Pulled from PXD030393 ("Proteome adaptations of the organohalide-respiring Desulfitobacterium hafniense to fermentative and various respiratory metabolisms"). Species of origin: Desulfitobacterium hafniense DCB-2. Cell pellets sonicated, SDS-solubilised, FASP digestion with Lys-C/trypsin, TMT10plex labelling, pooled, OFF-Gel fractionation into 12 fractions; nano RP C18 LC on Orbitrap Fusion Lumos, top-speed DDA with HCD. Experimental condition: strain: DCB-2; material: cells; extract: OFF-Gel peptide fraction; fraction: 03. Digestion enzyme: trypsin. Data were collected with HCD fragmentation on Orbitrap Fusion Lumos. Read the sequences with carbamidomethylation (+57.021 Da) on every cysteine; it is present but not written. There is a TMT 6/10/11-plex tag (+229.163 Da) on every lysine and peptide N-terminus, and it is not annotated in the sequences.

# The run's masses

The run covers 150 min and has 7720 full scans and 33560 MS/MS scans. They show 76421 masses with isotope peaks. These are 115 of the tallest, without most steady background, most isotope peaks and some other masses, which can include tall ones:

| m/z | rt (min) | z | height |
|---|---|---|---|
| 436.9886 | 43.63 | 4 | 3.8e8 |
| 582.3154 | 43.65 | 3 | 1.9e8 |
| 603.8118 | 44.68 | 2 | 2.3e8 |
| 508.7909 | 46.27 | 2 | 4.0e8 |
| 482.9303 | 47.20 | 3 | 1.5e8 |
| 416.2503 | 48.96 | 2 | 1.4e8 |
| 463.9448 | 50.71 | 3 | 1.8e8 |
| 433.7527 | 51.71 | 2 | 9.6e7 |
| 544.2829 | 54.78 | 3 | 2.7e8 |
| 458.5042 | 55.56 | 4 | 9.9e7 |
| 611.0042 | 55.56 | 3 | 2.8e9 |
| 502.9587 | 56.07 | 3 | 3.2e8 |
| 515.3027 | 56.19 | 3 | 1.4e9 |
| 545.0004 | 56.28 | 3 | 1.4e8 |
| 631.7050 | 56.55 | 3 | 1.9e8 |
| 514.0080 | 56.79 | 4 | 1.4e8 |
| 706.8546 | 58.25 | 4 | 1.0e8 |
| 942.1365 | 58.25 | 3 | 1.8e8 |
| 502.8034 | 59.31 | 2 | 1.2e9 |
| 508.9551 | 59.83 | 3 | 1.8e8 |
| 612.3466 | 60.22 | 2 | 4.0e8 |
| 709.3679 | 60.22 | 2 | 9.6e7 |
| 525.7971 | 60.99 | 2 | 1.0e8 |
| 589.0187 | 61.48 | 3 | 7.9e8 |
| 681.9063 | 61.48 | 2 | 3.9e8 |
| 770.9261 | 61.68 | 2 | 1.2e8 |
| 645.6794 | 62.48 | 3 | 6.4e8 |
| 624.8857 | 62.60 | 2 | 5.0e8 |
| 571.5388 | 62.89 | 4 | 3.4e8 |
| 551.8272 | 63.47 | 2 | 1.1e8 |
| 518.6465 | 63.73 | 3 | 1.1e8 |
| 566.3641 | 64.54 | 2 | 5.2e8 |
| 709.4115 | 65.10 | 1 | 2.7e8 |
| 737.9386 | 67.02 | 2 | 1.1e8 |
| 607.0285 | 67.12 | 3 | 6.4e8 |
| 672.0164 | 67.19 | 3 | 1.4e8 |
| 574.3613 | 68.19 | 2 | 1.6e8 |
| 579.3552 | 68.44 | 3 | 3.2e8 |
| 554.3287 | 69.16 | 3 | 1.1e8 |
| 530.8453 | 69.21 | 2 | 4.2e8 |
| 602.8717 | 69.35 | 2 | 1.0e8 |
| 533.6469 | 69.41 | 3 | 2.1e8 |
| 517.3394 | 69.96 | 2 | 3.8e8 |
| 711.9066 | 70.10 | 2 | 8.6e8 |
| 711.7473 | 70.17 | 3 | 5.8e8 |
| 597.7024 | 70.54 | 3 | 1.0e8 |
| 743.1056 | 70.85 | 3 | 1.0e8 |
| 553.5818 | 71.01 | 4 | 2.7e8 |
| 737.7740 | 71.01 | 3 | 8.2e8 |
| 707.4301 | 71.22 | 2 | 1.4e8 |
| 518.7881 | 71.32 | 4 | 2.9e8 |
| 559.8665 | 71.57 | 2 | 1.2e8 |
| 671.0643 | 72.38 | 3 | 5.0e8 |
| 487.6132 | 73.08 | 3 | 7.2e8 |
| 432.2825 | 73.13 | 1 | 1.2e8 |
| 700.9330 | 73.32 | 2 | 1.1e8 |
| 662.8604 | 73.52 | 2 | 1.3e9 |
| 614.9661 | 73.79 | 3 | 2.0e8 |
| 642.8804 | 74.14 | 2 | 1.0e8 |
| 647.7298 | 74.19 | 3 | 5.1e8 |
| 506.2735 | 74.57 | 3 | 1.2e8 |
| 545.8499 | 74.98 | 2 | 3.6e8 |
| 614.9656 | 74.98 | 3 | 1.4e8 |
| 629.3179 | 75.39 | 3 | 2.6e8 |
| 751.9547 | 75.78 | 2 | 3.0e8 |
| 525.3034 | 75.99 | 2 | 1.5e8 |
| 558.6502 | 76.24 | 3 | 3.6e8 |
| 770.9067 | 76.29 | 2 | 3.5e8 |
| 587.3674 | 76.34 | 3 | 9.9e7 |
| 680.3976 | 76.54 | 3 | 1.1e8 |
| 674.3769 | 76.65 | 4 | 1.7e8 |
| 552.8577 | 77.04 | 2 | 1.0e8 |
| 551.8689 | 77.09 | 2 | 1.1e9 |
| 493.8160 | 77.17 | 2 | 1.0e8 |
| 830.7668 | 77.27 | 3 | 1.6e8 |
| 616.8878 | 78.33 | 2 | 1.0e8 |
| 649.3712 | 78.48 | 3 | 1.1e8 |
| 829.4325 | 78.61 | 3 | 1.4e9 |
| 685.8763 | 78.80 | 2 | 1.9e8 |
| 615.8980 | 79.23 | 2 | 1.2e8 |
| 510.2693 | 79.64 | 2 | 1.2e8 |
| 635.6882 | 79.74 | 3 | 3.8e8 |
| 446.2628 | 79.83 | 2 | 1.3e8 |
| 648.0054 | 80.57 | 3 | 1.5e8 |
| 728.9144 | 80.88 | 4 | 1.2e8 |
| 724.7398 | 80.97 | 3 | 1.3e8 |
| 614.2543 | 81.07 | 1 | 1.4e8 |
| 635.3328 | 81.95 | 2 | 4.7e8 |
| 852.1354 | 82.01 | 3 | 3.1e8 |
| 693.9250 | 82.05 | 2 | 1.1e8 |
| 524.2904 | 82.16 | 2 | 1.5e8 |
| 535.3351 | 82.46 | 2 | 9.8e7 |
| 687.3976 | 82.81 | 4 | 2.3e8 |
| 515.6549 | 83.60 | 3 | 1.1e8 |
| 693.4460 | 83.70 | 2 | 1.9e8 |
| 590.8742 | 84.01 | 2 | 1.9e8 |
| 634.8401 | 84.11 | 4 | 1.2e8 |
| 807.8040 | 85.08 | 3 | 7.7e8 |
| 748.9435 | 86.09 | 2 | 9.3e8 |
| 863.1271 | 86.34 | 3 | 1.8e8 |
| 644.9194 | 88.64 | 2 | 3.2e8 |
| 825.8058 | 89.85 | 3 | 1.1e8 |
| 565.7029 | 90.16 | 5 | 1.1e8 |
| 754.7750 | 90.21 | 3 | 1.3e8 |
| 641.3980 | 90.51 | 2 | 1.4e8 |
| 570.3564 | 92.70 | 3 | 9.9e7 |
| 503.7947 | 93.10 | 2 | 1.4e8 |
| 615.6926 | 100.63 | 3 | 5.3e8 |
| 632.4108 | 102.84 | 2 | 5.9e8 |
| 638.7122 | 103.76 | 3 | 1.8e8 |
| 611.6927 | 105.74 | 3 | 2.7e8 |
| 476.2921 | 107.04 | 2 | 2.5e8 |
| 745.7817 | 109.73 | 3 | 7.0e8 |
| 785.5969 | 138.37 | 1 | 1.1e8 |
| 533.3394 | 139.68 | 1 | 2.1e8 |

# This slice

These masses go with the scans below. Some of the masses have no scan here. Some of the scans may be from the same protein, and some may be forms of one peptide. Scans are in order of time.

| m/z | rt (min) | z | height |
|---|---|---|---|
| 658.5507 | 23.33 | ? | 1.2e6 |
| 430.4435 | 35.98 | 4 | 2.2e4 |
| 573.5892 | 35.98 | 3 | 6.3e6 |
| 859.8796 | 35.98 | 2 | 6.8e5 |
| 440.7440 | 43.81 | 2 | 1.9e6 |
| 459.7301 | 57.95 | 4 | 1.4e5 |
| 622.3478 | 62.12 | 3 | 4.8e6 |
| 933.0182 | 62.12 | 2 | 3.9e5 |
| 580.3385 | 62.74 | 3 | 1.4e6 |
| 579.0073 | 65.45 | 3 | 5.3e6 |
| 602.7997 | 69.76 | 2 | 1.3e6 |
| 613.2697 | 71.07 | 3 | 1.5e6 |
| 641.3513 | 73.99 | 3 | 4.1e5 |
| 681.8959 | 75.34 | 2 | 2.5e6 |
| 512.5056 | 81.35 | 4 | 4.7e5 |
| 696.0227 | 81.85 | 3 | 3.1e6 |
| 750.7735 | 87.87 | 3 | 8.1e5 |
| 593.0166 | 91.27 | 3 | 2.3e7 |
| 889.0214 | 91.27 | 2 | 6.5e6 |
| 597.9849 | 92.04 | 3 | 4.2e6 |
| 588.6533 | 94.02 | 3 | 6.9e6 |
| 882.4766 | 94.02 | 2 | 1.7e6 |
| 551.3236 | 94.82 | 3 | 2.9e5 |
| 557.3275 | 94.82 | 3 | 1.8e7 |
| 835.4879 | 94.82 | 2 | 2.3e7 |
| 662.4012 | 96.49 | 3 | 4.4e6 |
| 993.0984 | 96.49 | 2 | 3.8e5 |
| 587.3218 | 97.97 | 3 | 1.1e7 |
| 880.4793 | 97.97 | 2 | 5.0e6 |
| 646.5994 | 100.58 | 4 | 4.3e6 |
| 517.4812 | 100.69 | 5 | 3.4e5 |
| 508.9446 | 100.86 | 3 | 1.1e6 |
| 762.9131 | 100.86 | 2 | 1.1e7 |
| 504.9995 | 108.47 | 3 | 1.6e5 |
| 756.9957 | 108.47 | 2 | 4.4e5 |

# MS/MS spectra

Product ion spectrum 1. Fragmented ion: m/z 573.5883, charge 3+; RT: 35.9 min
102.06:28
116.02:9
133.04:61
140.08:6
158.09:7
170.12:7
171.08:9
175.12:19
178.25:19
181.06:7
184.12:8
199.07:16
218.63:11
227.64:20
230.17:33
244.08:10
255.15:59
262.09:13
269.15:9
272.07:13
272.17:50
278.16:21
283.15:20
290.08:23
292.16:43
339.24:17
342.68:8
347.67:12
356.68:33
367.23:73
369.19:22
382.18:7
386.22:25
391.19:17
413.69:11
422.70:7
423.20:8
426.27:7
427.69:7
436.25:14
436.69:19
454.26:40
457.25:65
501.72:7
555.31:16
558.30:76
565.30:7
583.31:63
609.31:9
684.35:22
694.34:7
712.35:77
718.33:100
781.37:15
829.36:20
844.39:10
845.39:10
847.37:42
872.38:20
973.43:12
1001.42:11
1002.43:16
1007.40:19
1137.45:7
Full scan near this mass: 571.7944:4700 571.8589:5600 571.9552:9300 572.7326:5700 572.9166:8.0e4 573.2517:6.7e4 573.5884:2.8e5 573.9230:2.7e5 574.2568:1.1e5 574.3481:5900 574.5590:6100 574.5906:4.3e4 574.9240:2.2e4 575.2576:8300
Ion assignments:
175.12  y(1)
272.17  y(2)
386.22  y(3)
457.25  y(4)
558.30  y(5)
718.33  y(6)
847.37  y(7)
1007.40  y(8)
367.23  b(1)
184.12  b(1) 2+
454.26  b(2)
227.64  b(2) 2+
583.31  b(3)
292.16  b(3) 2+
712.35  b(4)
356.68  b(4) 2+
872.38  b(5)
436.69  b(5) 2+
1001.42  b(6)
158.09  y(1)-NH3
255.15  y(2)-NH3
369.19  y(3)-NH3
829.36  y(7)-H2O
436.25  b(2)-H2O
218.63  b(2)-H2O 2+
565.30  b(3)-H2O
283.15  b(3)-H2O 2+
694.34  b(4)-H2O
347.67  b(4)-H2O 2+
427.69  b(5)-H2O 2+
339.24  a(1)
426.27  a(2)
555.31  a(3)
684.35  a(4)
844.39  a(5)
973.43  a(6)
244.08  internal-CT-H2O
262.09  internal-CT
272.07  internal-EC-H2O
290.08  internal-EC
102.06  Imm-E
133.04  Imm-C(cam)
230.17  intact tag
845.39  a(5) isotope
Sequences that fit: {"HSEECECTANPR": "near certain"}
Source protein: siroheme decarboxylase (Dhaf_3349, B8G2L7)

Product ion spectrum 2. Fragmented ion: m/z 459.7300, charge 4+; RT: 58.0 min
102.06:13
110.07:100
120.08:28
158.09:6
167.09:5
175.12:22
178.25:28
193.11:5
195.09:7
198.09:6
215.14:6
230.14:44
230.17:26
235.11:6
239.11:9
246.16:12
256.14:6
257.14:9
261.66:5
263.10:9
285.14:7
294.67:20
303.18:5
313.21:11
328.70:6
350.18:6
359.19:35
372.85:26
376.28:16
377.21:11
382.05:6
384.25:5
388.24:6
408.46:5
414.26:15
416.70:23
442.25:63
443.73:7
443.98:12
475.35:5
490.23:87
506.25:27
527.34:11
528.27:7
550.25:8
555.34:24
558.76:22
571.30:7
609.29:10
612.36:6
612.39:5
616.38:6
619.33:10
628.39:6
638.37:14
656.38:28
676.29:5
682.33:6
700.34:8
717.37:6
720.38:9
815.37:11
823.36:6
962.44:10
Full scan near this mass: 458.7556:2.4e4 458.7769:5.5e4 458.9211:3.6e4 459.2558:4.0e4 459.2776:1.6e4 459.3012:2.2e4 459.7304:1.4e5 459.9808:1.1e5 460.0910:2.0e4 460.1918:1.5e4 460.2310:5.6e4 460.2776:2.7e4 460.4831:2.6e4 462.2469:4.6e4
Ion assignments:
175.12  y(1)
246.16  y(2)
230.14  y(4) 2+
294.67  y(5) 2+
717.37  y(6)
359.19  y(6) 2+
416.70  y(7) 2+
490.23  y(8) 2+
558.76  y(9) 2+
372.85  y(9) 3+
609.29  y(10) 2+
377.21  b(1)
506.25  b(2)
619.33  b(3)
720.38  b(4)
158.09  y(1)-NH3
384.25  y(3)-H2O
442.25  y(4)-NH3
571.30  y(5)-NH3
700.34  y(6)-NH3
350.18  y(6)-H2O 2+
815.37  y(7)-NH3
962.44  y(8)-NH3
550.25  y(9)-NH3 2+
555.34  b(3)-CH4SO
656.38  b(4)-CH4SO
443.73  p-CH4SO 4+
215.14  internal-LT
235.11  internal-FD-CO
239.11  internal-TH
257.14  internal-HF-CO
263.10  internal-FD
285.14  internal-HF
102.06  Imm-E
110.07  Imm-H
120.08  Imm-F
230.17  intact tag
443.98  p-CH4SO 4+ isotope
Sequences that fit: {"M[+15.9949]ELTHFDEEGRAR": "near certain"}
Source protein: Cyclic pyranopterin monophosphate synthase (moaC, B8FNT2)

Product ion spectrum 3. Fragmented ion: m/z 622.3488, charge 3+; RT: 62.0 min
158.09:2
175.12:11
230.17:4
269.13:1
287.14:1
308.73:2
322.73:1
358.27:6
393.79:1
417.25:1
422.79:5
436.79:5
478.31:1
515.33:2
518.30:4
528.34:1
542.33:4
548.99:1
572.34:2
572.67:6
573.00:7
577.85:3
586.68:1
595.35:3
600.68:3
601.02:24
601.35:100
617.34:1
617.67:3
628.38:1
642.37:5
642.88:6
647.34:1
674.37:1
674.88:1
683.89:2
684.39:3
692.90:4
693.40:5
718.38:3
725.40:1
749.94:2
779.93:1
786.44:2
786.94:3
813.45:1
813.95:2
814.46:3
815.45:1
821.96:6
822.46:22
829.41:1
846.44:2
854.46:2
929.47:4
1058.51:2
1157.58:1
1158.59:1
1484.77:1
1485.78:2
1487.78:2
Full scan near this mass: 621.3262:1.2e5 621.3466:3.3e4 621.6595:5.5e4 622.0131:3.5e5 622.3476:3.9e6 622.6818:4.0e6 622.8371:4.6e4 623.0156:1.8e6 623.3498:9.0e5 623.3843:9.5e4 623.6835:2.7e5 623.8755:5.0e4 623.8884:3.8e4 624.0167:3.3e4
Ion assignments:
175.12  y(1)
417.25  y(3)
518.30  y(4)
647.34  y(5)
718.38  y(6)
846.44  y(7)
322.73  b(2) 2+
436.79  b(4) 2+
674.37  b(8) 2+
158.09  y(1)-NH3
287.14  y(2)-NH3
829.41  y(7)-NH3
929.47  y(8)-CH4SO
1058.51  y(9)-CH4SO
1157.58  y(10)-CH4SO
601.02  p-CH4SO 3+
230.17  intact tag
674.88  b(8) 2+ isotope
1158.59  y(10)-CH4SO isotope
Sequences that fit: {"GKVEM[+15.9949]QAETLER": "very likely"}
Source protein: Cyclic pyranopterin monophosphate synthase (moaC, B8FNT2)

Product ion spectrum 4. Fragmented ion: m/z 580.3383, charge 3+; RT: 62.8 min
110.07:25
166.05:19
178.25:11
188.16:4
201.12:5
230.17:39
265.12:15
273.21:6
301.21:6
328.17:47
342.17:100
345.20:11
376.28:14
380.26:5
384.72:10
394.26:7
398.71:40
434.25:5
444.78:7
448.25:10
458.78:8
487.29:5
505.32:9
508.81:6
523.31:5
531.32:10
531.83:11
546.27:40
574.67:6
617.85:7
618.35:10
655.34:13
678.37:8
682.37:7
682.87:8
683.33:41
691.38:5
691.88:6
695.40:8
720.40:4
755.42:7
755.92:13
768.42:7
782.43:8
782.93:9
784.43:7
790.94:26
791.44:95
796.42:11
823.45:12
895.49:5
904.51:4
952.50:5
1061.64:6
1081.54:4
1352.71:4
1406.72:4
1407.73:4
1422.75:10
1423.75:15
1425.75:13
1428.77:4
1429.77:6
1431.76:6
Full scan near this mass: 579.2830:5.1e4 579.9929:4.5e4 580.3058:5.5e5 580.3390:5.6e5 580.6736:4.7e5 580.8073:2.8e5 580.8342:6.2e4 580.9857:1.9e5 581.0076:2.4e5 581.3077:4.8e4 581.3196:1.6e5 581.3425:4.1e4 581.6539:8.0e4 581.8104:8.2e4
Ion assignments:
376.28  y(1)
505.32  y(2)
695.40  y(3)
823.45  y(5)
952.50  y(6)
1081.54  y(7)
301.21  b(1)
394.26  b(3) 2+
458.78  b(4) 2+
487.29  b(5) 2+
617.85  b(7) 2+
682.37  b(8) 2+
678.37  y(3)-NH3
273.21  a(1)
230.17  intact tag
618.35  b(7) 2+ isotope
682.87  b(8) 2+ isotope
Sequences that fit: {"AKEEGAW[+3.9949]EK": "toss-up"}
Source protein: Addiction module antitoxin, RelB/DinJ family (Dhaf_0577, B8FUZ7), if the peptide is right

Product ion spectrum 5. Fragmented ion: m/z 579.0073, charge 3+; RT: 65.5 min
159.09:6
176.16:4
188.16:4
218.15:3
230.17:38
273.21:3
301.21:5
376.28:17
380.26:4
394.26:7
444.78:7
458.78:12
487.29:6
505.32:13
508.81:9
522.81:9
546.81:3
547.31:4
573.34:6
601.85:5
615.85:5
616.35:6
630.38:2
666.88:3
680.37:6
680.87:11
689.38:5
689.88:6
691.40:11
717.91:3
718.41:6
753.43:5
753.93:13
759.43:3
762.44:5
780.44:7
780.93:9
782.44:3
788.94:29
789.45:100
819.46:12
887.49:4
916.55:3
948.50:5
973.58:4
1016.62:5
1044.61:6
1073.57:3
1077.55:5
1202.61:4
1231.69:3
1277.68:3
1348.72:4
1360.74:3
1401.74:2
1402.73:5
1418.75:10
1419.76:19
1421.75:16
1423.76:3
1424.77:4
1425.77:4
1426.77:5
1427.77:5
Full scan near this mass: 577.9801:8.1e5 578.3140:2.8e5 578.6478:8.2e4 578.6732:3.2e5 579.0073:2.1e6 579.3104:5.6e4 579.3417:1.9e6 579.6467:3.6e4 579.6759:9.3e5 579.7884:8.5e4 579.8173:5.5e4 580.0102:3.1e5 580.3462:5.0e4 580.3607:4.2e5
Ion assignments:
376.28  y(1)
505.32  y(2)
691.40  y(3)
762.44  y(4)
819.46  y(5)
948.50  y(6)
1077.55  y(7)
717.91  y(8) 2+
301.21  b(1)
394.26  b(3) 2+
916.55  b(4)
458.78  b(4) 2+
973.58  b(5)
487.29  b(5) 2+
1044.61  b(6)
522.81  b(6) 2+
615.85  b(7) 2+
680.37  b(8) 2+
273.21  a(1)
1016.62  a(6)
616.35  internal-KEE
159.09  Imm-W
230.17  intact tag
Sequences that fit: {"AKEEGAWEK": "near certain"}
Source protein: Addiction module antitoxin, RelB/DinJ family (Dhaf_0577, B8FUZ7)

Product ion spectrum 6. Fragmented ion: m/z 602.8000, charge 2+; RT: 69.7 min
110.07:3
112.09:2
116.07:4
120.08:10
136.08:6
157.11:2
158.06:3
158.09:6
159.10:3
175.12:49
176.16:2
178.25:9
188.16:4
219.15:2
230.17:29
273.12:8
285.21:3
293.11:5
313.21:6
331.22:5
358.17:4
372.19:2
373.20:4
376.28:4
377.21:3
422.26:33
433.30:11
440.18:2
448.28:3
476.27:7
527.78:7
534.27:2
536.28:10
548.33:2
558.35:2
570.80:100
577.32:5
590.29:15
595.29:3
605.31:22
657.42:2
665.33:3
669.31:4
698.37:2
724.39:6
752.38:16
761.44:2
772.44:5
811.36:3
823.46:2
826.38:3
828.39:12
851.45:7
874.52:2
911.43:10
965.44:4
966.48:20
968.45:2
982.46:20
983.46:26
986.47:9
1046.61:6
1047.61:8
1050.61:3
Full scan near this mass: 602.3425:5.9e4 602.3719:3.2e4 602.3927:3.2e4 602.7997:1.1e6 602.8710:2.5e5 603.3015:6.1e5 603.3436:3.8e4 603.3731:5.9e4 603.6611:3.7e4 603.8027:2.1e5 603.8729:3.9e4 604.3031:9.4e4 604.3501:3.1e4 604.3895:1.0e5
Ion assignments:
175.12  y(1)
536.28  y(4)
665.33  y(5)
828.39  y(6)
377.21  b(1)
669.31  b(3)
157.11  y(1)-H2O
158.09  y(1)-NH3
273.12  y(2)-NH3
372.19  y(3)-NH3
811.36  y(6)-NH3
476.27  b(2)-CH4SO
605.31  b(3)-CH4SO
752.38  b(4)-CH4SO
851.45  b(5)-CH4SO
966.48  b(6)-CH4SO
570.80  p-CH4SO 2+
440.18  internal-YEF
112.09  Imm-R-NH3
120.08  Imm-F
136.08  Imm-Y
230.17  intact tag
Sequences that fit: {"M[+15.9949]YEFVDR": "near certain"}
Source protein: Large ribosomal subunit protein uL5 (rplE, B8G1X8)

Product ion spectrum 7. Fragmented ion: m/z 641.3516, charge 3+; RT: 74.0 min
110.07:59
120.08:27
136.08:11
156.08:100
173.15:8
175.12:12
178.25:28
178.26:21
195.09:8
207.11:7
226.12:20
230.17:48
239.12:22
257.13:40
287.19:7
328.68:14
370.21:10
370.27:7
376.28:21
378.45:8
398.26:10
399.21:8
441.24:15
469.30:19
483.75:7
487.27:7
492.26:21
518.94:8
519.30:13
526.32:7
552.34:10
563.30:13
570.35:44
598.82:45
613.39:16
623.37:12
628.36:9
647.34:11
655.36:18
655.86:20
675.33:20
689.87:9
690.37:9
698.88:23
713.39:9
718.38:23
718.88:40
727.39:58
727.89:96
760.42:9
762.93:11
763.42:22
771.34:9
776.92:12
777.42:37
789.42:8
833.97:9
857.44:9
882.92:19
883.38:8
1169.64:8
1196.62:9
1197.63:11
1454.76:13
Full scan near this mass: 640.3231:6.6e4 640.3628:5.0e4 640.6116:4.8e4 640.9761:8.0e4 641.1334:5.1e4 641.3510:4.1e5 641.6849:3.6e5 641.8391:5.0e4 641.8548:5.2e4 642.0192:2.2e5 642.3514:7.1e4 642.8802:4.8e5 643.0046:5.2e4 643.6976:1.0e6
Ion assignments:
156.08  y(1)
257.13  y(2)
370.21  y(3)
718.38  y(14) 2+
487.27  b(2)
492.26  b(6) 2+
563.30  b(8) 2+
1196.62  b(9)
598.82  b(9) 2+
655.36  b(10) 2+
698.88  b(11) 2+
727.39  b(12) 2+
776.92  b(13) 2+
239.12  y(2)-H2O
483.75  b(6)-NH3 2+
689.87  b(11)-H2O 2+
226.12  internal-PQ
110.07  Imm-H
230.17  intact tag
655.86  b(10) 2+ isotope
690.37  b(11)-H2O 2+ isotope
727.89  b(12) 2+ isotope
1197.63  b(9) isotope
Sequences that fit: {"QERPQDAAAISGVLTH": "near certain"}
Source protein: RNAP delta factor (Dhaf_4845, B8FZ88)

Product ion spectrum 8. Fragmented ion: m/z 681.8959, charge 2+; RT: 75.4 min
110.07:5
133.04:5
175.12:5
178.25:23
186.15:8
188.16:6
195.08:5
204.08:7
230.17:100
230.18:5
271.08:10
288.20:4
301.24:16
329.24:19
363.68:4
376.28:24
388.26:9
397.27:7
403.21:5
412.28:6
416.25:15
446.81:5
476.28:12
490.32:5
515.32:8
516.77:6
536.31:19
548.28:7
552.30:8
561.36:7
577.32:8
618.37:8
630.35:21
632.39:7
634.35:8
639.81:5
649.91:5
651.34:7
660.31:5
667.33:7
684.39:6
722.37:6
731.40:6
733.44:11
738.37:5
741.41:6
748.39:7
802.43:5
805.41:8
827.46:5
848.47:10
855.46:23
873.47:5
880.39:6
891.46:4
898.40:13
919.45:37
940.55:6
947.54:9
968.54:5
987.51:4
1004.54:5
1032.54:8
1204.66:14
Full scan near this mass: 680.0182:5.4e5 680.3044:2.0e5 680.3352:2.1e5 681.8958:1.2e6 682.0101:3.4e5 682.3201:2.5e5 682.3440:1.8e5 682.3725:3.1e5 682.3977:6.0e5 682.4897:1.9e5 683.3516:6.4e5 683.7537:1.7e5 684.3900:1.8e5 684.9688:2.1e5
Ion assignments:
376.28  y(1)
490.32  y(2)
561.36  y(3)
632.39  y(4)
733.44  y(5)
848.47  y(6)
947.54  y(7)
416.25  b(1)
515.32  b(2)
630.35  b(3)
731.40  b(4)
802.43  b(5)
873.47  b(6)
987.51  b(7)
855.46  b(6)-H2O
388.26  a(1)
230.17  intact tag
Sequences that fit: {"WVDTAANK": "near certain"}
Source protein: Large ribosomal subunit protein uL23 (rplW, B8G1W8)

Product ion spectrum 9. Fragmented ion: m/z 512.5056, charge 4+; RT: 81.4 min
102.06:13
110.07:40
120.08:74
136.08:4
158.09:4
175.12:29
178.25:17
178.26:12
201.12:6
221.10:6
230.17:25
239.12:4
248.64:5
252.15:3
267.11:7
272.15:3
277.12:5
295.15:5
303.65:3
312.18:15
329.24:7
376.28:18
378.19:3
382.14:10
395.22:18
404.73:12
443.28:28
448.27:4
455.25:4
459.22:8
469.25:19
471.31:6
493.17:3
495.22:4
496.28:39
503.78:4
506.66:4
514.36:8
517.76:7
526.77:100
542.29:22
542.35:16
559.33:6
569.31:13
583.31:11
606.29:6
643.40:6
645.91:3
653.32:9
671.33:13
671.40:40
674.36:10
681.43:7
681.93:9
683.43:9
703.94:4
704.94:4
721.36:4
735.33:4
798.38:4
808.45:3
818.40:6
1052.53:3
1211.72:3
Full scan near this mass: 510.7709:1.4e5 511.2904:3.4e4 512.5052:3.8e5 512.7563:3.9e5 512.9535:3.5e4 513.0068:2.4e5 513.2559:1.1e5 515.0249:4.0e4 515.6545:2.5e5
Ion assignments:
175.12  y(1)
312.18  y(2)
459.22  y(3)
606.29  y(4)
303.65  y(4) 2+
735.33  y(5)
329.24  b(1)
443.28  b(2)
542.35  b(3)
671.40  b(4)
808.45  b(5)
404.73  b(5) 2+
469.25  b(6) 2+
1052.53  b(7)
526.77  b(7) 2+
583.31  b(8) 2+
721.36  b(10) 2+
158.09  y(1)-NH3
295.15  y(2)-NH3
395.22  y(3)-CH4SO
542.29  y(4)-CH4SO
671.33  y(5)-CH4SO
818.40  y(6)-CH4SO
517.76  b(7)-H2O 2+
514.36  a(3)
643.40  a(4)
239.12  internal-Q[+0.9840]H-CO
267.11  internal-Q[+0.9840]H
277.12  internal-FE
382.14  internal-HED
495.22  internal-VQ[+0.9840]HE
102.06  Imm-E
110.07  Imm-H
120.08  Imm-F
230.17  intact tag
Sequences that fit: {"VNVQ[+0.9840]HEDIFEFM[+15.9949]HR": "near certain"}
Source protein: UPF0237 protein Dhaf_1126 (Dhaf_1126, B8FZW2)

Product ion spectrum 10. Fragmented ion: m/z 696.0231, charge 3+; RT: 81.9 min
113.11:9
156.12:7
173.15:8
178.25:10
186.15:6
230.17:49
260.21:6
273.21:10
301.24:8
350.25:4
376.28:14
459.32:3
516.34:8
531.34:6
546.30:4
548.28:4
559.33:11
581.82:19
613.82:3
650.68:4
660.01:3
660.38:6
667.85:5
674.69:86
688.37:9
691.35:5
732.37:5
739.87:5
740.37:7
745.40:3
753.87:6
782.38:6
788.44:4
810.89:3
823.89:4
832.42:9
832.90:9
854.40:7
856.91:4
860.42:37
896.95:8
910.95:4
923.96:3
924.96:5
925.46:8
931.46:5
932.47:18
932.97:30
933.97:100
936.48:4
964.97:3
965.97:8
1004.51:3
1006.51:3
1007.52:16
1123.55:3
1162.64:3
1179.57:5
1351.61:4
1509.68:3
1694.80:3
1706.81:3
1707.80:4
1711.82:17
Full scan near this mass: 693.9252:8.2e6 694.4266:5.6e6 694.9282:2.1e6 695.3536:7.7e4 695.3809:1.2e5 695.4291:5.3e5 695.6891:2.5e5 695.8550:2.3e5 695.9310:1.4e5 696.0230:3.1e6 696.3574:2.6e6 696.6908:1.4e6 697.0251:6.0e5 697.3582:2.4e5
Ion assignments: none made
Sequences that fit: no confident match

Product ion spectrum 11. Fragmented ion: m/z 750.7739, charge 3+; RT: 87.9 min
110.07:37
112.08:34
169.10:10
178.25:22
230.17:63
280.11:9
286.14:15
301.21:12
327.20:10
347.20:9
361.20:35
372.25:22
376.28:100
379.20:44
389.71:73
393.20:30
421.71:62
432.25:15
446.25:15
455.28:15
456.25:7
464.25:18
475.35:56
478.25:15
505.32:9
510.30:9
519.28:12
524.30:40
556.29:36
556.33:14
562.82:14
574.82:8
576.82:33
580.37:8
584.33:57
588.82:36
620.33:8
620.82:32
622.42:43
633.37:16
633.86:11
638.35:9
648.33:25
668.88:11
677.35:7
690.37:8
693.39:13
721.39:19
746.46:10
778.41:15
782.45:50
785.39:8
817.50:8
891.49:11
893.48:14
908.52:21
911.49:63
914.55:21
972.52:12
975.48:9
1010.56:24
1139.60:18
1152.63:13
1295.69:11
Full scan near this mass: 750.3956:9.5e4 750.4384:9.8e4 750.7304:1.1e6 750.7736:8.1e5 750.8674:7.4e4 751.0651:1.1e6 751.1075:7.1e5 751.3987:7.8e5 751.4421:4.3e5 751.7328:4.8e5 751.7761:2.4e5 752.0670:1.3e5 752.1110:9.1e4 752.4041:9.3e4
Ion assignments:
376.28  y(1)
505.32  y(2)
633.37  y(3)
746.46  y(4)
817.50  y(5)
914.55  y(6)
1152.63  b(6)
576.82  b(6) 2+
668.88  b(8) 2+
230.17  intact tag
Sequences that fit: {"DKFSSEIAPALQQ[+0.9840]K": "very likely"}
Source protein: Large ribosomal subunit protein uL5 (rplE, B8G1X8)

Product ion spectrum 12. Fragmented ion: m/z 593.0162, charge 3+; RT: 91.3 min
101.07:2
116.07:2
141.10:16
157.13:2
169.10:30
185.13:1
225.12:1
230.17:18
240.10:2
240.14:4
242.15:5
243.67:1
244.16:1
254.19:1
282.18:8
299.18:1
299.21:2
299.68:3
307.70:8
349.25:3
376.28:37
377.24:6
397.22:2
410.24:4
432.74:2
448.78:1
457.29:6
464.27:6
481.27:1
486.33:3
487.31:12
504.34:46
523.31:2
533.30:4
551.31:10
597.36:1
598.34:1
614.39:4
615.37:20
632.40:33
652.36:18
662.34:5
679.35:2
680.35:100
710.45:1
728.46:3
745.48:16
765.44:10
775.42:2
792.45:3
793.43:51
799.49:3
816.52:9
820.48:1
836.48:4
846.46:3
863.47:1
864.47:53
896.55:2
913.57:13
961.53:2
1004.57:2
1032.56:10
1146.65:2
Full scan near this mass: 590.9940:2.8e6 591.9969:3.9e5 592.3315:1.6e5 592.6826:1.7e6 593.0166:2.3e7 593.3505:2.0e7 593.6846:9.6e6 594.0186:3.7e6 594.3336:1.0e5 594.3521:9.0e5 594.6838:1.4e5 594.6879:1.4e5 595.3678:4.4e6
Ion assignments:
376.28  y(1)
504.34  y(2)
632.40  y(3)
745.48  y(4)
816.52  y(5)
913.57  y(6)
457.29  y(6) 2+
377.24  b(1)
464.27  b(2)
551.31  b(3)
680.35  b(4)
793.43  b(5)
864.47  b(6)
961.53  b(7)
1032.56  b(8)
486.33  y(2)-H2O
487.31  y(2)-NH3
244.16  y(2)-NH3 2+
614.39  y(3)-H2O
615.37  y(3)-NH3
728.46  y(4)-NH3
799.49  y(5)-NH3
896.55  y(6)-NH3
448.78  y(6)-NH3 2+
533.30  b(3)-H2O
662.34  b(4)-H2O
775.42  b(5)-H2O
846.46  b(6)-H2O
349.25  a(1)
523.31  a(3)
652.36  a(4)
765.44  a(5)
836.48  a(6)
1004.57  a(8)
141.10  internal-AP-CO
157.13  internal-IA-CO
169.10  internal-AP
185.13  internal-IA
240.14  internal-APA
242.15  internal-LQ
282.18  internal-IAP
410.24  internal-PALQ
101.07  Imm-Q
230.17  intact tag
Sequences that fit: {"FSSEIAPALQQK": "near certain"}
Source protein: Large ribosomal subunit protein uL5 (rplE, B8G1X8)

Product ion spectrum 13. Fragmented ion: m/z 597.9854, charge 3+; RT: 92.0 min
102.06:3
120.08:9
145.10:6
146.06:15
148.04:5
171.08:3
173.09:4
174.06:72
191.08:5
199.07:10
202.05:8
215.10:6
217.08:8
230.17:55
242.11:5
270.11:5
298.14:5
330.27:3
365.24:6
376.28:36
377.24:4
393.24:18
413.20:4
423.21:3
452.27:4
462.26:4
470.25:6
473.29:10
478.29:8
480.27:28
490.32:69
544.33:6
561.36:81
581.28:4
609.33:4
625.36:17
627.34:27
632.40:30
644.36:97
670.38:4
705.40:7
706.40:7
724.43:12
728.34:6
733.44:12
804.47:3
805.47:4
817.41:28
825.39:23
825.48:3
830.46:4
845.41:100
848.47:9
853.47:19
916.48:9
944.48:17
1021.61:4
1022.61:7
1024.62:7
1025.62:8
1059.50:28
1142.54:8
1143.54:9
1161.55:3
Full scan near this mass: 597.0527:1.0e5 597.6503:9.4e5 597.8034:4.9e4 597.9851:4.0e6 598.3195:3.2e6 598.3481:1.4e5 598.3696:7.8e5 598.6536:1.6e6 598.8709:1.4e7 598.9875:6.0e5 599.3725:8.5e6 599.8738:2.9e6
Against scan 8, this peptide measures about 429.16 Da heavier. The peaks in common include that scan's y(1), y(2), y(3), y(4), y(5) and y(6). Moved by the same mass: scan 8's b(1) to 845.41 (b(4) here), b(2) to 944.48 (b(5) here), b(3) to 1059.50 (b(6) here).
Ion assignments:
376.28  y(1)
490.32  y(2)
561.36  y(3)
632.40  y(4)
733.44  y(5)
848.47  y(6)
393.24  b(1)
480.27  b(2)
627.34  b(3)
845.41  b(4)
944.48  b(5)
1059.50  b(6)
473.29  y(2)-NH3
544.33  y(3)-NH3
830.46  y(6)-H2O
462.26  b(2)-H2O
609.33  b(3)-H2O
1142.54  b(7)-H2O
365.24  a(1)
452.27  a(2)
817.41  a(4)
916.48  a(5)
145.10  internal-TA-CO
173.09  internal-TA
199.07  internal-DT-H2O
215.10  internal-VD
217.08  internal-DT
120.08  Imm-F
230.17  intact tag
1143.54  b(7)-H2O isotope
Sequences that fit: {"YSFW[+31.9898]VDTAANK": "very likely"}
Source protein: Large ribosomal subunit protein uL23 (rplW, B8G1W8)

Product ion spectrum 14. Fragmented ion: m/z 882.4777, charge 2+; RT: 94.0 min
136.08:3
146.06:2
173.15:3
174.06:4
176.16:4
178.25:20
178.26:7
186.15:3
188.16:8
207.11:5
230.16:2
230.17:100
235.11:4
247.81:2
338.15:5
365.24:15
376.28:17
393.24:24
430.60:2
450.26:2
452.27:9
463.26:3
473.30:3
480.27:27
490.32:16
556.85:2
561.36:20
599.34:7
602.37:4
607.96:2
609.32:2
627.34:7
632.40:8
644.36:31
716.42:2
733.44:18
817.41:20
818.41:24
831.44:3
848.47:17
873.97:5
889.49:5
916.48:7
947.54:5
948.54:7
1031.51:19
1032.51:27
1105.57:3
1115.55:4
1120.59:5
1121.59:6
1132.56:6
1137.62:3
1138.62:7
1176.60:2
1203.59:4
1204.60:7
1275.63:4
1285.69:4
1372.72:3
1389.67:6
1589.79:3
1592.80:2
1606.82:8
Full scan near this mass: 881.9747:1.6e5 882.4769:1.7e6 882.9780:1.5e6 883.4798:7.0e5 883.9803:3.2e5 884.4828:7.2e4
Relative to scan 13, this peptide measures about 27.99 Da lighter. Shared peaks include scan 13's b(2), b(3), y(1), y(2), y(3), y(4), y(5) and y(6). Moved by the same mass: scan 13's b(4) to 817.41, b(5) to 916.48, b(6) to 1031.51.
Ion assignments:
376.28  y(1)
490.32  y(2)
561.36  y(3)
632.40  y(4)
733.44  y(5)
848.47  y(6)
947.54  y(7)
1137.62  y(8)
393.24  b(1)
480.27  b(2)
627.34  b(3)
817.41  b(4)
916.48  b(5)
1031.51  b(6)
1132.56  b(7)
1203.59  b(8)
473.30  y(2)-NH3
716.42  y(5)-NH3
831.44  y(6)-NH3
1120.59  y(8)-NH3
609.32  b(3)-H2O
365.24  a(1)
452.27  a(2)
599.34  a(3)
207.11  internal-SF-CO
235.11  internal-SF
338.15  internal-FW[+3.9949]
136.08  Imm-Y
230.17  intact tag
1121.59  y(8)-NH3 isotope
Sequences that fit: {"YSFW[+3.9949]VDTAANK": "very likely"}
Source protein: Large ribosomal subunit protein uL23 (rplW, B8G1W8)

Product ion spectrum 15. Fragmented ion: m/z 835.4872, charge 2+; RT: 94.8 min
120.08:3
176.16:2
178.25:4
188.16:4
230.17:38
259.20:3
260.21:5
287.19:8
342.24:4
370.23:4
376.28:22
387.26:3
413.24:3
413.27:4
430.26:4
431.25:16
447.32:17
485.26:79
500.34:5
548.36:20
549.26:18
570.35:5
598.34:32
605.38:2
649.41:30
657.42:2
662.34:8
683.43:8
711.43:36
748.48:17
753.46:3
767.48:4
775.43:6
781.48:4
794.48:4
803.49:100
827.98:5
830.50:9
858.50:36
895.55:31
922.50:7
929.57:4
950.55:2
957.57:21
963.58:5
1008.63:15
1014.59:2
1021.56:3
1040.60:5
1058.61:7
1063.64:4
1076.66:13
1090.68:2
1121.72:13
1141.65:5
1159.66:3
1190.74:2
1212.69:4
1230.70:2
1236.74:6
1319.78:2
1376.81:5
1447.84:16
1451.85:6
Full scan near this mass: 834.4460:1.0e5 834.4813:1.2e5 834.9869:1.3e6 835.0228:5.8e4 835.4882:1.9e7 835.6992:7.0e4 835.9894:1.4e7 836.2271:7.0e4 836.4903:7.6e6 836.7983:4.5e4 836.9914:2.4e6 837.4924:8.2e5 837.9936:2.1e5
Ion assignments:
376.28  y(1)
447.32  y(2)
548.36  y(3)
649.41  y(4)
748.48  y(5)
895.55  y(6)
1008.63  y(7)
1121.72  y(8)
1236.74  y(9)
287.19  b(1)
549.26  b(3)
662.34  b(4)
775.43  b(5)
922.50  b(6)
1021.56  b(7)
1319.78  y(10)-CH4SO
370.23  b(2)-CH4SO
485.26  b(3)-CH4SO
598.34  b(4)-CH4SO
711.43  b(5)-CH4SO
858.50  b(6)-CH4SO
957.57  b(7)-CH4SO
1058.61  b(8)-CH4SO
1159.66  b(9)-CH4SO
1230.70  b(10)-CH4SO
259.20  a(1)
803.49  p-CH4SO 2+
120.08  Imm-F
230.17  intact tag
Sequences that fit: {"GM[+15.9949]DIIFVTTAK": "near certain"}
Source protein: Large ribosomal subunit protein uL5 (rplE, B8G1X8)

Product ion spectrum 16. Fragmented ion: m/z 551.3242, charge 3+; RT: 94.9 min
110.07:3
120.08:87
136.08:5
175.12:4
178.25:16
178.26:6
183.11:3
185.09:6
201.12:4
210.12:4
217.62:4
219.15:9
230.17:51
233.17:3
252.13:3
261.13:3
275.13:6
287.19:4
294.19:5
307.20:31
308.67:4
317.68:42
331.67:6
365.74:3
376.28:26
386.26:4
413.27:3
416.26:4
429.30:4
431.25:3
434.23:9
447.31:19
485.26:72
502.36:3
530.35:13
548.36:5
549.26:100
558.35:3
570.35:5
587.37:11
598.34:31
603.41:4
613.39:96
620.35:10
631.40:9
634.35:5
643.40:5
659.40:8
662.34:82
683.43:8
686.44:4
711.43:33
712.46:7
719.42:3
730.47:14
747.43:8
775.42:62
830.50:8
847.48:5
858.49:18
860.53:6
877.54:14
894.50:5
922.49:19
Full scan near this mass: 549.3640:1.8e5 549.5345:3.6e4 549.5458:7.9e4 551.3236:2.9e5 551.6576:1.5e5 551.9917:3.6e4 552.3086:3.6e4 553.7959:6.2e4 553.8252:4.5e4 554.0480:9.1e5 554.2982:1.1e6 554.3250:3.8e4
Relative to scan 15, the neutral mass is about 18.01 Da lighter. The peaks in common include scan 15's b(1), b(3), b(4), b(5), b(6), y(1), y(2) and y(3). Moved by the same mass: that scan's y(4) to 631.40, y(5) to 730.47, y(6) to 877.54.
Ion assignments:
376.28  y(1)
447.31  y(2)
548.36  y(3)
631.40  y(4)
730.47  y(5)
365.74  y(5) 2+
877.54  y(6)
287.19  b(1)
434.23  b(2)
549.26  b(3)
662.34  b(4)
775.42  b(5)
922.49  b(6)
429.30  y(2)-H2O
530.35  y(3)-H2O
613.39  y(4)-H2O
307.20  y(4)-H2O 2+
712.46  y(5)-H2O
485.26  b(3)-CH4SO
598.34  b(4)-CH4SO
711.43  b(5)-CH4SO
858.49  b(6)-CH4SO
634.35  a(4)
747.43  a(5)
894.50  a(6)
183.11  internal-VT[-18.0106]
185.09  internal-T[-18.0106]T
120.08  Imm-F
230.17  intact tag
Sequences that fit: {"GM[+15.9949]DIIFVT[-18.0106]TAK": "toss-up", "GM[+15.9949]DIIFVTT[-18.0106]AK": "long shot"}
The peaks do not settle the modification site.
Source protein: Large ribosomal subunit protein uL5 (rplE, B8G1X8)

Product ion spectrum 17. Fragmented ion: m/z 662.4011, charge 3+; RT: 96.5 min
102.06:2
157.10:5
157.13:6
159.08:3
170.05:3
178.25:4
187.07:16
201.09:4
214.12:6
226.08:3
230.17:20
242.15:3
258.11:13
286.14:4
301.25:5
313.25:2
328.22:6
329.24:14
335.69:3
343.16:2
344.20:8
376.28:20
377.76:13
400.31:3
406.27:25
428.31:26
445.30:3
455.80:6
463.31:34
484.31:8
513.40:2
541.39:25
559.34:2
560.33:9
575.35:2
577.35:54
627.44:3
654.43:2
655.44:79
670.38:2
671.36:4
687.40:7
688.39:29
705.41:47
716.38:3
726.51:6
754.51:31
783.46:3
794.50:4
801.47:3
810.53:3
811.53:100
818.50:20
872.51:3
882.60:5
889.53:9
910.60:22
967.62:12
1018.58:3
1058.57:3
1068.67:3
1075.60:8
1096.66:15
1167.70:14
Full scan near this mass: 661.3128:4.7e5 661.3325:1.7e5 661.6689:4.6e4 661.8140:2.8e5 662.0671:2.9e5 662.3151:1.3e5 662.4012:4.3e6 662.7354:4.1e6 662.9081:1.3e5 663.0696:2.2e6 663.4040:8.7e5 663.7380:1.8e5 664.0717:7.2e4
Ion assignments:
376.28  y(1)
463.31  y(2)
577.35  y(3)
705.41  y(4)
818.50  y(5)
889.53  y(6)
1018.58  y(7)
1075.60  y(8)
329.24  b(1)
428.31  b(2)
541.39  b(3)
655.44  b(4)
754.51  b(5)
811.53  b(6)
910.60  b(7)
967.62  b(8)
1096.66  b(9)
1167.70  b(10)
445.30  y(2)-H2O
559.34  y(3)-H2O
560.33  y(3)-NH3
687.40  y(4)-H2O
688.39  y(4)-NH3
344.20  y(4)-H2O 2+
801.47  y(5)-NH3
872.51  y(6)-NH3
1058.57  y(8)-NH3
794.50  b(6)-NH3
301.25  a(1)
400.31  a(2)
513.40  a(3)
627.44  a(4)
726.51  a(5)
882.60  a(7)
1068.67  a(9)
157.10  internal-VG
159.08  internal-GE-CO
187.07  internal-GE
201.09  internal-EA
214.12  internal-NV
242.15  internal-IQ
258.11  internal-GEA
286.14  internal-VGE
343.16  internal-GVGE
102.06  Imm-E
230.17  intact tag
Sequences that fit: {"VVINVGVGEAIQNSK": "near certain"}
Source protein: Large ribosomal subunit protein uL5 (rplE, B8G1X8)

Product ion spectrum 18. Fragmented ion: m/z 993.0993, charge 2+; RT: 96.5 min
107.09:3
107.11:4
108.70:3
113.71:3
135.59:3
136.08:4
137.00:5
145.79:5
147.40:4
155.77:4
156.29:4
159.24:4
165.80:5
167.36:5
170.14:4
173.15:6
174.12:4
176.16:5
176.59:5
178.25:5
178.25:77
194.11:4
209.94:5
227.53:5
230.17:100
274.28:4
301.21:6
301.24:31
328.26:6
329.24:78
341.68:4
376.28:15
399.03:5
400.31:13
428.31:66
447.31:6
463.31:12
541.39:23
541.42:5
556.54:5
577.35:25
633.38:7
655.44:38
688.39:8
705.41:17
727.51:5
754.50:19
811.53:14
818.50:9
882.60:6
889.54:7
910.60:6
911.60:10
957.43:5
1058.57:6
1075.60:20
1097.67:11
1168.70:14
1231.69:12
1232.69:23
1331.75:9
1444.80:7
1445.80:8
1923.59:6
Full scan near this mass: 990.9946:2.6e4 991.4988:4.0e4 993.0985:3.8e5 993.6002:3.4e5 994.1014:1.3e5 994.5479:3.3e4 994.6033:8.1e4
The same neutral mass as scan 17, at another charge and at about the same time. Shared peaks include scan 17's b(7), y(1), y(2), y(3), y(4), y(5), y(6) and y(8).
Ion assignments:
376.28  y(1)
463.31  y(2)
577.35  y(3)
705.41  y(4)
818.50  y(5)
889.54  y(6)
1075.60  y(8)
1231.69  y(10)
1444.80  y(12)
329.24  b(1)
428.31  b(2)
541.39  b(3)
655.44  b(4)
754.50  b(5)
811.53  b(6)
910.60  b(7)
688.39  y(4)-NH3
1058.57  y(8)-NH3
301.24  a(1)
400.31  a(2)
882.60  a(7)
230.17  intact tag
1445.80  y(12) isotope
Sequences that fit: {"VVINVGVGEAIQNSK": "near certain"}
Source protein: Large ribosomal subunit protein uL5 (rplE, B8G1X8)

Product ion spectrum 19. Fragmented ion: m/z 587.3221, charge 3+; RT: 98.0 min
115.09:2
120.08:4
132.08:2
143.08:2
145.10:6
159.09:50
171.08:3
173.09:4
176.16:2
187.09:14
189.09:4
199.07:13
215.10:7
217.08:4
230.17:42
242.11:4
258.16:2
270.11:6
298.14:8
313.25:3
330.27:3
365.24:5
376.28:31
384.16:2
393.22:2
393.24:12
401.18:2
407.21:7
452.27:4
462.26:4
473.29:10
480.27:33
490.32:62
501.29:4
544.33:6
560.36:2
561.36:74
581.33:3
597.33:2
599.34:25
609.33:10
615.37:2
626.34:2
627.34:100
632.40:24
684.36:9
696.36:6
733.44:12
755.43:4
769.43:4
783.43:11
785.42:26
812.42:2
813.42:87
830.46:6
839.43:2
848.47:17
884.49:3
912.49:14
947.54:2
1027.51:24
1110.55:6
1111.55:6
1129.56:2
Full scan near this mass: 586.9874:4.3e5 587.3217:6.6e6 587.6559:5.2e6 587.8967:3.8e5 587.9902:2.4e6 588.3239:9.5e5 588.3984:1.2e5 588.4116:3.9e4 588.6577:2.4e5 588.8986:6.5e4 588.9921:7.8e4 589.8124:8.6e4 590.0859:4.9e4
Compared with scan 14, this peptide measures about 4.00 Da lighter. The peaks in common include scan 14's b(3), y(1), y(2), y(3), y(4), y(5), y(6) and y(7). Shifted by that mass: scan 14's b(4) to 813.42, b(5) to 912.49, b(6) to 1027.51.
Ion assignments:
376.28  y(1)
490.32  y(2)
561.36  y(3)
632.40  y(4)
733.44  y(5)
848.47  y(6)
947.54  y(7)
684.36  y(10) 2+
393.24  b(1)
480.27  b(2)
627.34  b(3)
813.42  b(4)
912.49  b(5)
1027.51  b(6)
473.29  y(2)-NH3
544.33  y(3)-NH3
615.37  y(4)-NH3
830.46  y(6)-H2O
462.26  b(2)-H2O
609.33  b(3)-H2O
1110.55  b(7)-H2O
365.24  a(1)
452.27  a(2)
599.34  a(3)
785.42  a(4)
884.49  a(5)
115.09  internal-AA-CO
143.08  internal-AA
145.10  internal-TA-CO
173.09  internal-TA
189.09  internal-DT-CO
199.07  internal-DT-H2O
215.10  internal-VD
217.08  internal-DT
401.18  internal-WVD
120.08  Imm-F
159.09  Imm-W
230.17  intact tag
1111.55  b(7)-H2O isotope
Sequences that fit: {"YSFWVDTAANK": "near certain"}
Source protein: Large ribosomal subunit protein uL23 (rplW, B8G1W8)

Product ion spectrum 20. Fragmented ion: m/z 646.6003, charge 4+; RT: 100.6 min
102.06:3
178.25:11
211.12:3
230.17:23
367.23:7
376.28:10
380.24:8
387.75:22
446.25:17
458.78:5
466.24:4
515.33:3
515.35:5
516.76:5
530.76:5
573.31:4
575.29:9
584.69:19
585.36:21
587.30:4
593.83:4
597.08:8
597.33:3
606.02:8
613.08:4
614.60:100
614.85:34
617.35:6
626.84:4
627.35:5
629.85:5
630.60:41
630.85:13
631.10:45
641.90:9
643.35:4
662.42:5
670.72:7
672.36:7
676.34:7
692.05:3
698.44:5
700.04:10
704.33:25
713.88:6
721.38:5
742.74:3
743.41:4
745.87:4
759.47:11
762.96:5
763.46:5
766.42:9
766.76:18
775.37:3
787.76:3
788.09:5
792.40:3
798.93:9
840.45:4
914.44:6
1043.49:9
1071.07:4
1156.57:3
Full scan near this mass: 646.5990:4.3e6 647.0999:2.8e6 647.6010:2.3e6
Ion assignments:
376.28  y(1)
446.25  b(2)
575.29  b(3)
704.33  b(4)
775.37  b(5)
466.24  b(6) 2+
530.76  b(7) 2+
587.30  b(8) 2+
672.36  b(10) 2+
745.87  b(11) 2+
515.35  y(2)-NH3
662.42  y(3)-NH3
759.47  y(4)-NH3
380.24  y(4)-NH3 2+
914.44  b(6)-NH3
1043.49  b(7)-NH3
1156.57  b(8)-NH3
676.34  a(4)
630.60  p-CH4SO 4+
102.06  Imm-E
230.17  intact tag
630.85  p-CH4SO 4+ isotope
Sequences that fit: {"TDEEARELLGM[+15.9949]LGM[+15.9949]PFRK": "near certain"}
Source protein: Large ribosomal subunit protein uL5 (rplE, B8G1X8)

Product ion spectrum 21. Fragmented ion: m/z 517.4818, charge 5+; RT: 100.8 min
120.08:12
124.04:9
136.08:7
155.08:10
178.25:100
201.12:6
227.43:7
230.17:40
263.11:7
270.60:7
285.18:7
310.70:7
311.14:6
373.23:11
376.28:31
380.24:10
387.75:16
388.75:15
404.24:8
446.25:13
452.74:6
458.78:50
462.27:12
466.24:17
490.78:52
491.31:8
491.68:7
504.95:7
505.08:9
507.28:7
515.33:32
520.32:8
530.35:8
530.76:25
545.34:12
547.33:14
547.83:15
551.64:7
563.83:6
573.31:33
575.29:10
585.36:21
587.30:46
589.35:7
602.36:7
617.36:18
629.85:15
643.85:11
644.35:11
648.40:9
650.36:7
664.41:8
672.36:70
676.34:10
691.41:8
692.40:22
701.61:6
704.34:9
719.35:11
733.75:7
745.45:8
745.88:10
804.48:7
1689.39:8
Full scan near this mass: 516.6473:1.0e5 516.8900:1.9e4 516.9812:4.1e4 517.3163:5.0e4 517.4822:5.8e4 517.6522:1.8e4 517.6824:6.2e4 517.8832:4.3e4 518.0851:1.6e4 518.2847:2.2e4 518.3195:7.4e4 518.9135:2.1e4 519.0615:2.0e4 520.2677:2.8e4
Same neutral mass as scan 20, at another charge and at about the same time. The peaks in common include scan 20's b(3), b(4), b(6) 2+, b(7) 2+, b(8) 2+, b(10) 2+, b(11) 2+ and y(1).
Ion assignments:
376.28  y(1)
388.75  y(4) 2+
462.27  y(5) 2+
490.78  y(6) 2+
547.33  y(7) 2+
446.25  b(2)
575.29  b(3)
704.34  b(4)
466.24  b(6) 2+
530.76  b(7) 2+
587.30  b(8) 2+
643.85  b(9) 2+
672.36  b(10) 2+
745.88  b(11) 2+
380.24  y(4)-NH3 2+
458.78  y(6)-CH4SO 2+
515.33  y(7)-CH4SO 2+
676.34  a(4)
120.08  Imm-F
230.17  intact tag
547.83  y(7) 2+ isotope
644.35  b(9) 2+ isotope
Sequences that fit: {"TDEEARELLGM[+15.9949]LGM[+15.9949]PFRK": "near certain"}
Source protein: Large ribosomal subunit protein uL5 (rplE, B8G1X8)

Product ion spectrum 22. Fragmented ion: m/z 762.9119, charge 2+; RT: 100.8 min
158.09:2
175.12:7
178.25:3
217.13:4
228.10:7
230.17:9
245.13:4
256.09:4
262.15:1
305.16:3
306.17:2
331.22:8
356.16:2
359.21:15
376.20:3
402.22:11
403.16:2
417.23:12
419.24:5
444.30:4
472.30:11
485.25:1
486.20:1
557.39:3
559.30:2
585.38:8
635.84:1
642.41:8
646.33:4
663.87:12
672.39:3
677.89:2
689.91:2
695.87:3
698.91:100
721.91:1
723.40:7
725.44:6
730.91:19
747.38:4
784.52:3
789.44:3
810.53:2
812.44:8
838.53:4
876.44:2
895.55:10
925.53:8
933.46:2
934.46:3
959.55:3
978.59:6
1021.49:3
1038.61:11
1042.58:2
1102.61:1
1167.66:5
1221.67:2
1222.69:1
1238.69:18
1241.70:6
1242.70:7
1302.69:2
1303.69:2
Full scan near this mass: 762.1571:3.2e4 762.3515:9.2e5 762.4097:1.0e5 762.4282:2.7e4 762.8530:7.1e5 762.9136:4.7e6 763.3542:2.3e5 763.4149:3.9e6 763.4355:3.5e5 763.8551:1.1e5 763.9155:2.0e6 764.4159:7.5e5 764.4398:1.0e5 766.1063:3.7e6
Ion assignments:
175.12  y(1)
419.24  y(3)
359.21  b(1)
472.30  b(2)
585.38  b(3)
642.41  b(4)
789.44  b(5)
959.55  b(7)
158.09  y(1)-NH3
305.16  y(2)-NH3
402.22  y(3)-NH3
559.30  y(5)-CH4SO
672.39  y(6)-CH4SO
876.44  y(8)-CH4SO
1102.61  y(10)-CH4SO
725.44  b(5)-CH4SO
838.53  b(6)-CH4SO
895.55  b(7)-CH4SO
1042.58  b(8)-CH4SO
331.22  a(1)
444.30  a(2)
557.39  a(3)
730.91  p-CH4SO 2+
230.17  intact tag
Sequences that fit: {"ELLGM[+15.9949]LGM[+15.9949]PFR": "near certain"}
Source protein: Large ribosomal subunit protein uL5 (rplE, B8G1X8)

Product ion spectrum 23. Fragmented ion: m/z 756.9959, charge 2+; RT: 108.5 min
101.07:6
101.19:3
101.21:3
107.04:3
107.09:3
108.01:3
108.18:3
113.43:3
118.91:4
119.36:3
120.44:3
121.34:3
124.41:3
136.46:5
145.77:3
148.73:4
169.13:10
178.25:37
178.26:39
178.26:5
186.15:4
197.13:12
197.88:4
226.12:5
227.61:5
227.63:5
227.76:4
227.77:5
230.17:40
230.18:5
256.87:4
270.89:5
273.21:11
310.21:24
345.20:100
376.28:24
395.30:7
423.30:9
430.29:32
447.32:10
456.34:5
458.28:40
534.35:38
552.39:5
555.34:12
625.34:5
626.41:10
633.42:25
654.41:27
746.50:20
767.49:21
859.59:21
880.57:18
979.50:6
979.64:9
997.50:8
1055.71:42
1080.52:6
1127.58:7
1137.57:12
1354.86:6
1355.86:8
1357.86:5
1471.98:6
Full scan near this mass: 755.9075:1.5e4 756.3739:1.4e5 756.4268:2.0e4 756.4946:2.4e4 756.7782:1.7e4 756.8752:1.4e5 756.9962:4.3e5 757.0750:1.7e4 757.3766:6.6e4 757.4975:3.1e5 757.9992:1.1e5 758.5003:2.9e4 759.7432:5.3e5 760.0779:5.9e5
Ion assignments:
376.28  y(1)
447.32  y(2)
534.35  y(3)
633.42  y(4)
746.50  y(5)
859.59  y(6)
1055.71  y(8)
345.20  b(1)
458.28  b(2)
555.34  b(3)
654.41  b(4)
767.49  b(5)
880.57  b(6)
979.64  b(7)
626.41  a(4)
169.13  internal-PV-CO
197.13  internal-PV
310.21  internal-IPV
423.30  internal-IPVL
230.17  intact tag
Sequences that fit: {"DIPVLLVSAK": "near certain"}
Source protein: Stage 0 sporulation protein A homolog (Dhaf_2918, B8FYL8)

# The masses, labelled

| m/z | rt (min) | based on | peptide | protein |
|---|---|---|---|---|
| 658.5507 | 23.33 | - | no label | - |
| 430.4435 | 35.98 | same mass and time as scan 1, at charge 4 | HSEECECTANPR | siroheme decarboxylase (B8G2L7) |
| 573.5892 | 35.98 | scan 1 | HSEECECTANPR | siroheme decarboxylase (B8G2L7) |
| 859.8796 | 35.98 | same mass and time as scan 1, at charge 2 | HSEECECTANPR | siroheme decarboxylase (B8G2L7) |
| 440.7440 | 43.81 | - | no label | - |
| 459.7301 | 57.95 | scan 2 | M[+15.9949]ELTHFDEEGRAR | moaC |
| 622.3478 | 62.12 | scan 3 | GKVEM[+15.9949]QAETLER | moaC |
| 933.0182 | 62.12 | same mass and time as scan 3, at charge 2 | GKVEM[+15.9949]QAETLER | moaC |
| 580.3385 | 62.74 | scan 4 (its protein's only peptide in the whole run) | AKEEGAW[+3.9949]EK (only a guess) | Addiction module antitoxin, RelB/DinJ family (B8FUZ7), if the peptide is right (rests on one peptide) |
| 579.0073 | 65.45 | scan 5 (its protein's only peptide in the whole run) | AKEEGAWEK | Addiction module antitoxin, RelB/DinJ family (B8FUZ7) (rests on one peptide) |
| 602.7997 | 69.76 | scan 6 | M[+15.9949]YEFVDR | rplE |
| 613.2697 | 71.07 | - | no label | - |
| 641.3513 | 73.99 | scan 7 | QERPQDAAAISGVLTH | RNAP delta factor (B8FZ88) |
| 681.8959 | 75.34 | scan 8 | WVDTAANK | rplW |
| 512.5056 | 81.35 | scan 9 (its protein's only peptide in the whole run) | VNVQ[+0.9840]HEDIFEFM[+15.9949]HR | UPF0237 protein Dhaf_1126 (B8FZW2) (rests on one peptide) |
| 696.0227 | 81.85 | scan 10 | no label | - |
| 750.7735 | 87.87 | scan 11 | DKFSSEIAPALQQ[+0.9840]K | rplE |
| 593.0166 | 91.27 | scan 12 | FSSEIAPALQQK | rplE |
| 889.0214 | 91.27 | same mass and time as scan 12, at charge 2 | FSSEIAPALQQK | rplE |
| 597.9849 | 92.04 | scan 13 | YSFW[+31.9898]VDTAANK | rplW |
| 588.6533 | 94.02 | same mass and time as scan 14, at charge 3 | YSFW[+3.9949]VDTAANK | rplW |
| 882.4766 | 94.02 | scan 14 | YSFW[+3.9949]VDTAANK | rplW |
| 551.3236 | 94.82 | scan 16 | GM[+15.9949]DIIFVT[-18.0106]TAK (site uncertain) | rplE |
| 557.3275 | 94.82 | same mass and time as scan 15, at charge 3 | GM[+15.9949]DIIFVTTAK | rplE |
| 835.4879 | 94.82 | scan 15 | GM[+15.9949]DIIFVTTAK | rplE |
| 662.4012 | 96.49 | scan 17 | VVINVGVGEAIQNSK | rplE |
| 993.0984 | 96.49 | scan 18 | VVINVGVGEAIQNSK | rplE |
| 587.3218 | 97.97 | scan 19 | YSFWVDTAANK | rplW |
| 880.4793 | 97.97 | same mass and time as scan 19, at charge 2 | YSFWVDTAANK | rplW |
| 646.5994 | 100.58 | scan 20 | TDEEARELLGM[+15.9949]LGM[+15.9949]PFRK | rplE |
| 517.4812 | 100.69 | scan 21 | TDEEARELLGM[+15.9949]LGM[+15.9949]PFRK | rplE |
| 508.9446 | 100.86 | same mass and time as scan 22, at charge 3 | ELLGM[+15.9949]LGM[+15.9949]PFR | rplE |
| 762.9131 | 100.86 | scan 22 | ELLGM[+15.9949]LGM[+15.9949]PFR | rplE |
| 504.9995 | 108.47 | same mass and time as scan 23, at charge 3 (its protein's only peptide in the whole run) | DIPVLLVSAK | Stage 0 sporulation protein A homolog (B8FYL8) (rests on one peptide) |
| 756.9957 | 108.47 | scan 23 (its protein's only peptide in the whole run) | DIPVLLVSAK | Stage 0 sporulation protein A homolog (B8FYL8) (rests on one peptide) |

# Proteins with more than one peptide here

- Scans 2 and 3: 2 peptides of Cyclic pyranopterin monophosphate synthase (moaC, B8FNT2). These scans cover residues 1-13 and 31-42 of its 163 residues.
- Scans 6, 11, 12, 15, 16, 17, 18, 20, 21 and 22: 7 peptides of Large ribosomal subunit protein uL5 (rplE, B8G1X8). These scans cover residues 6-19, 34-48, 96-102 and 151-179 of its 179 residues.
- Scans 8, 13, 14 and 19: 2 peptides of Large ribosomal subunit protein uL23 (rplW, B8G1W8). These scans cover residues 26-36 of its 95 residues.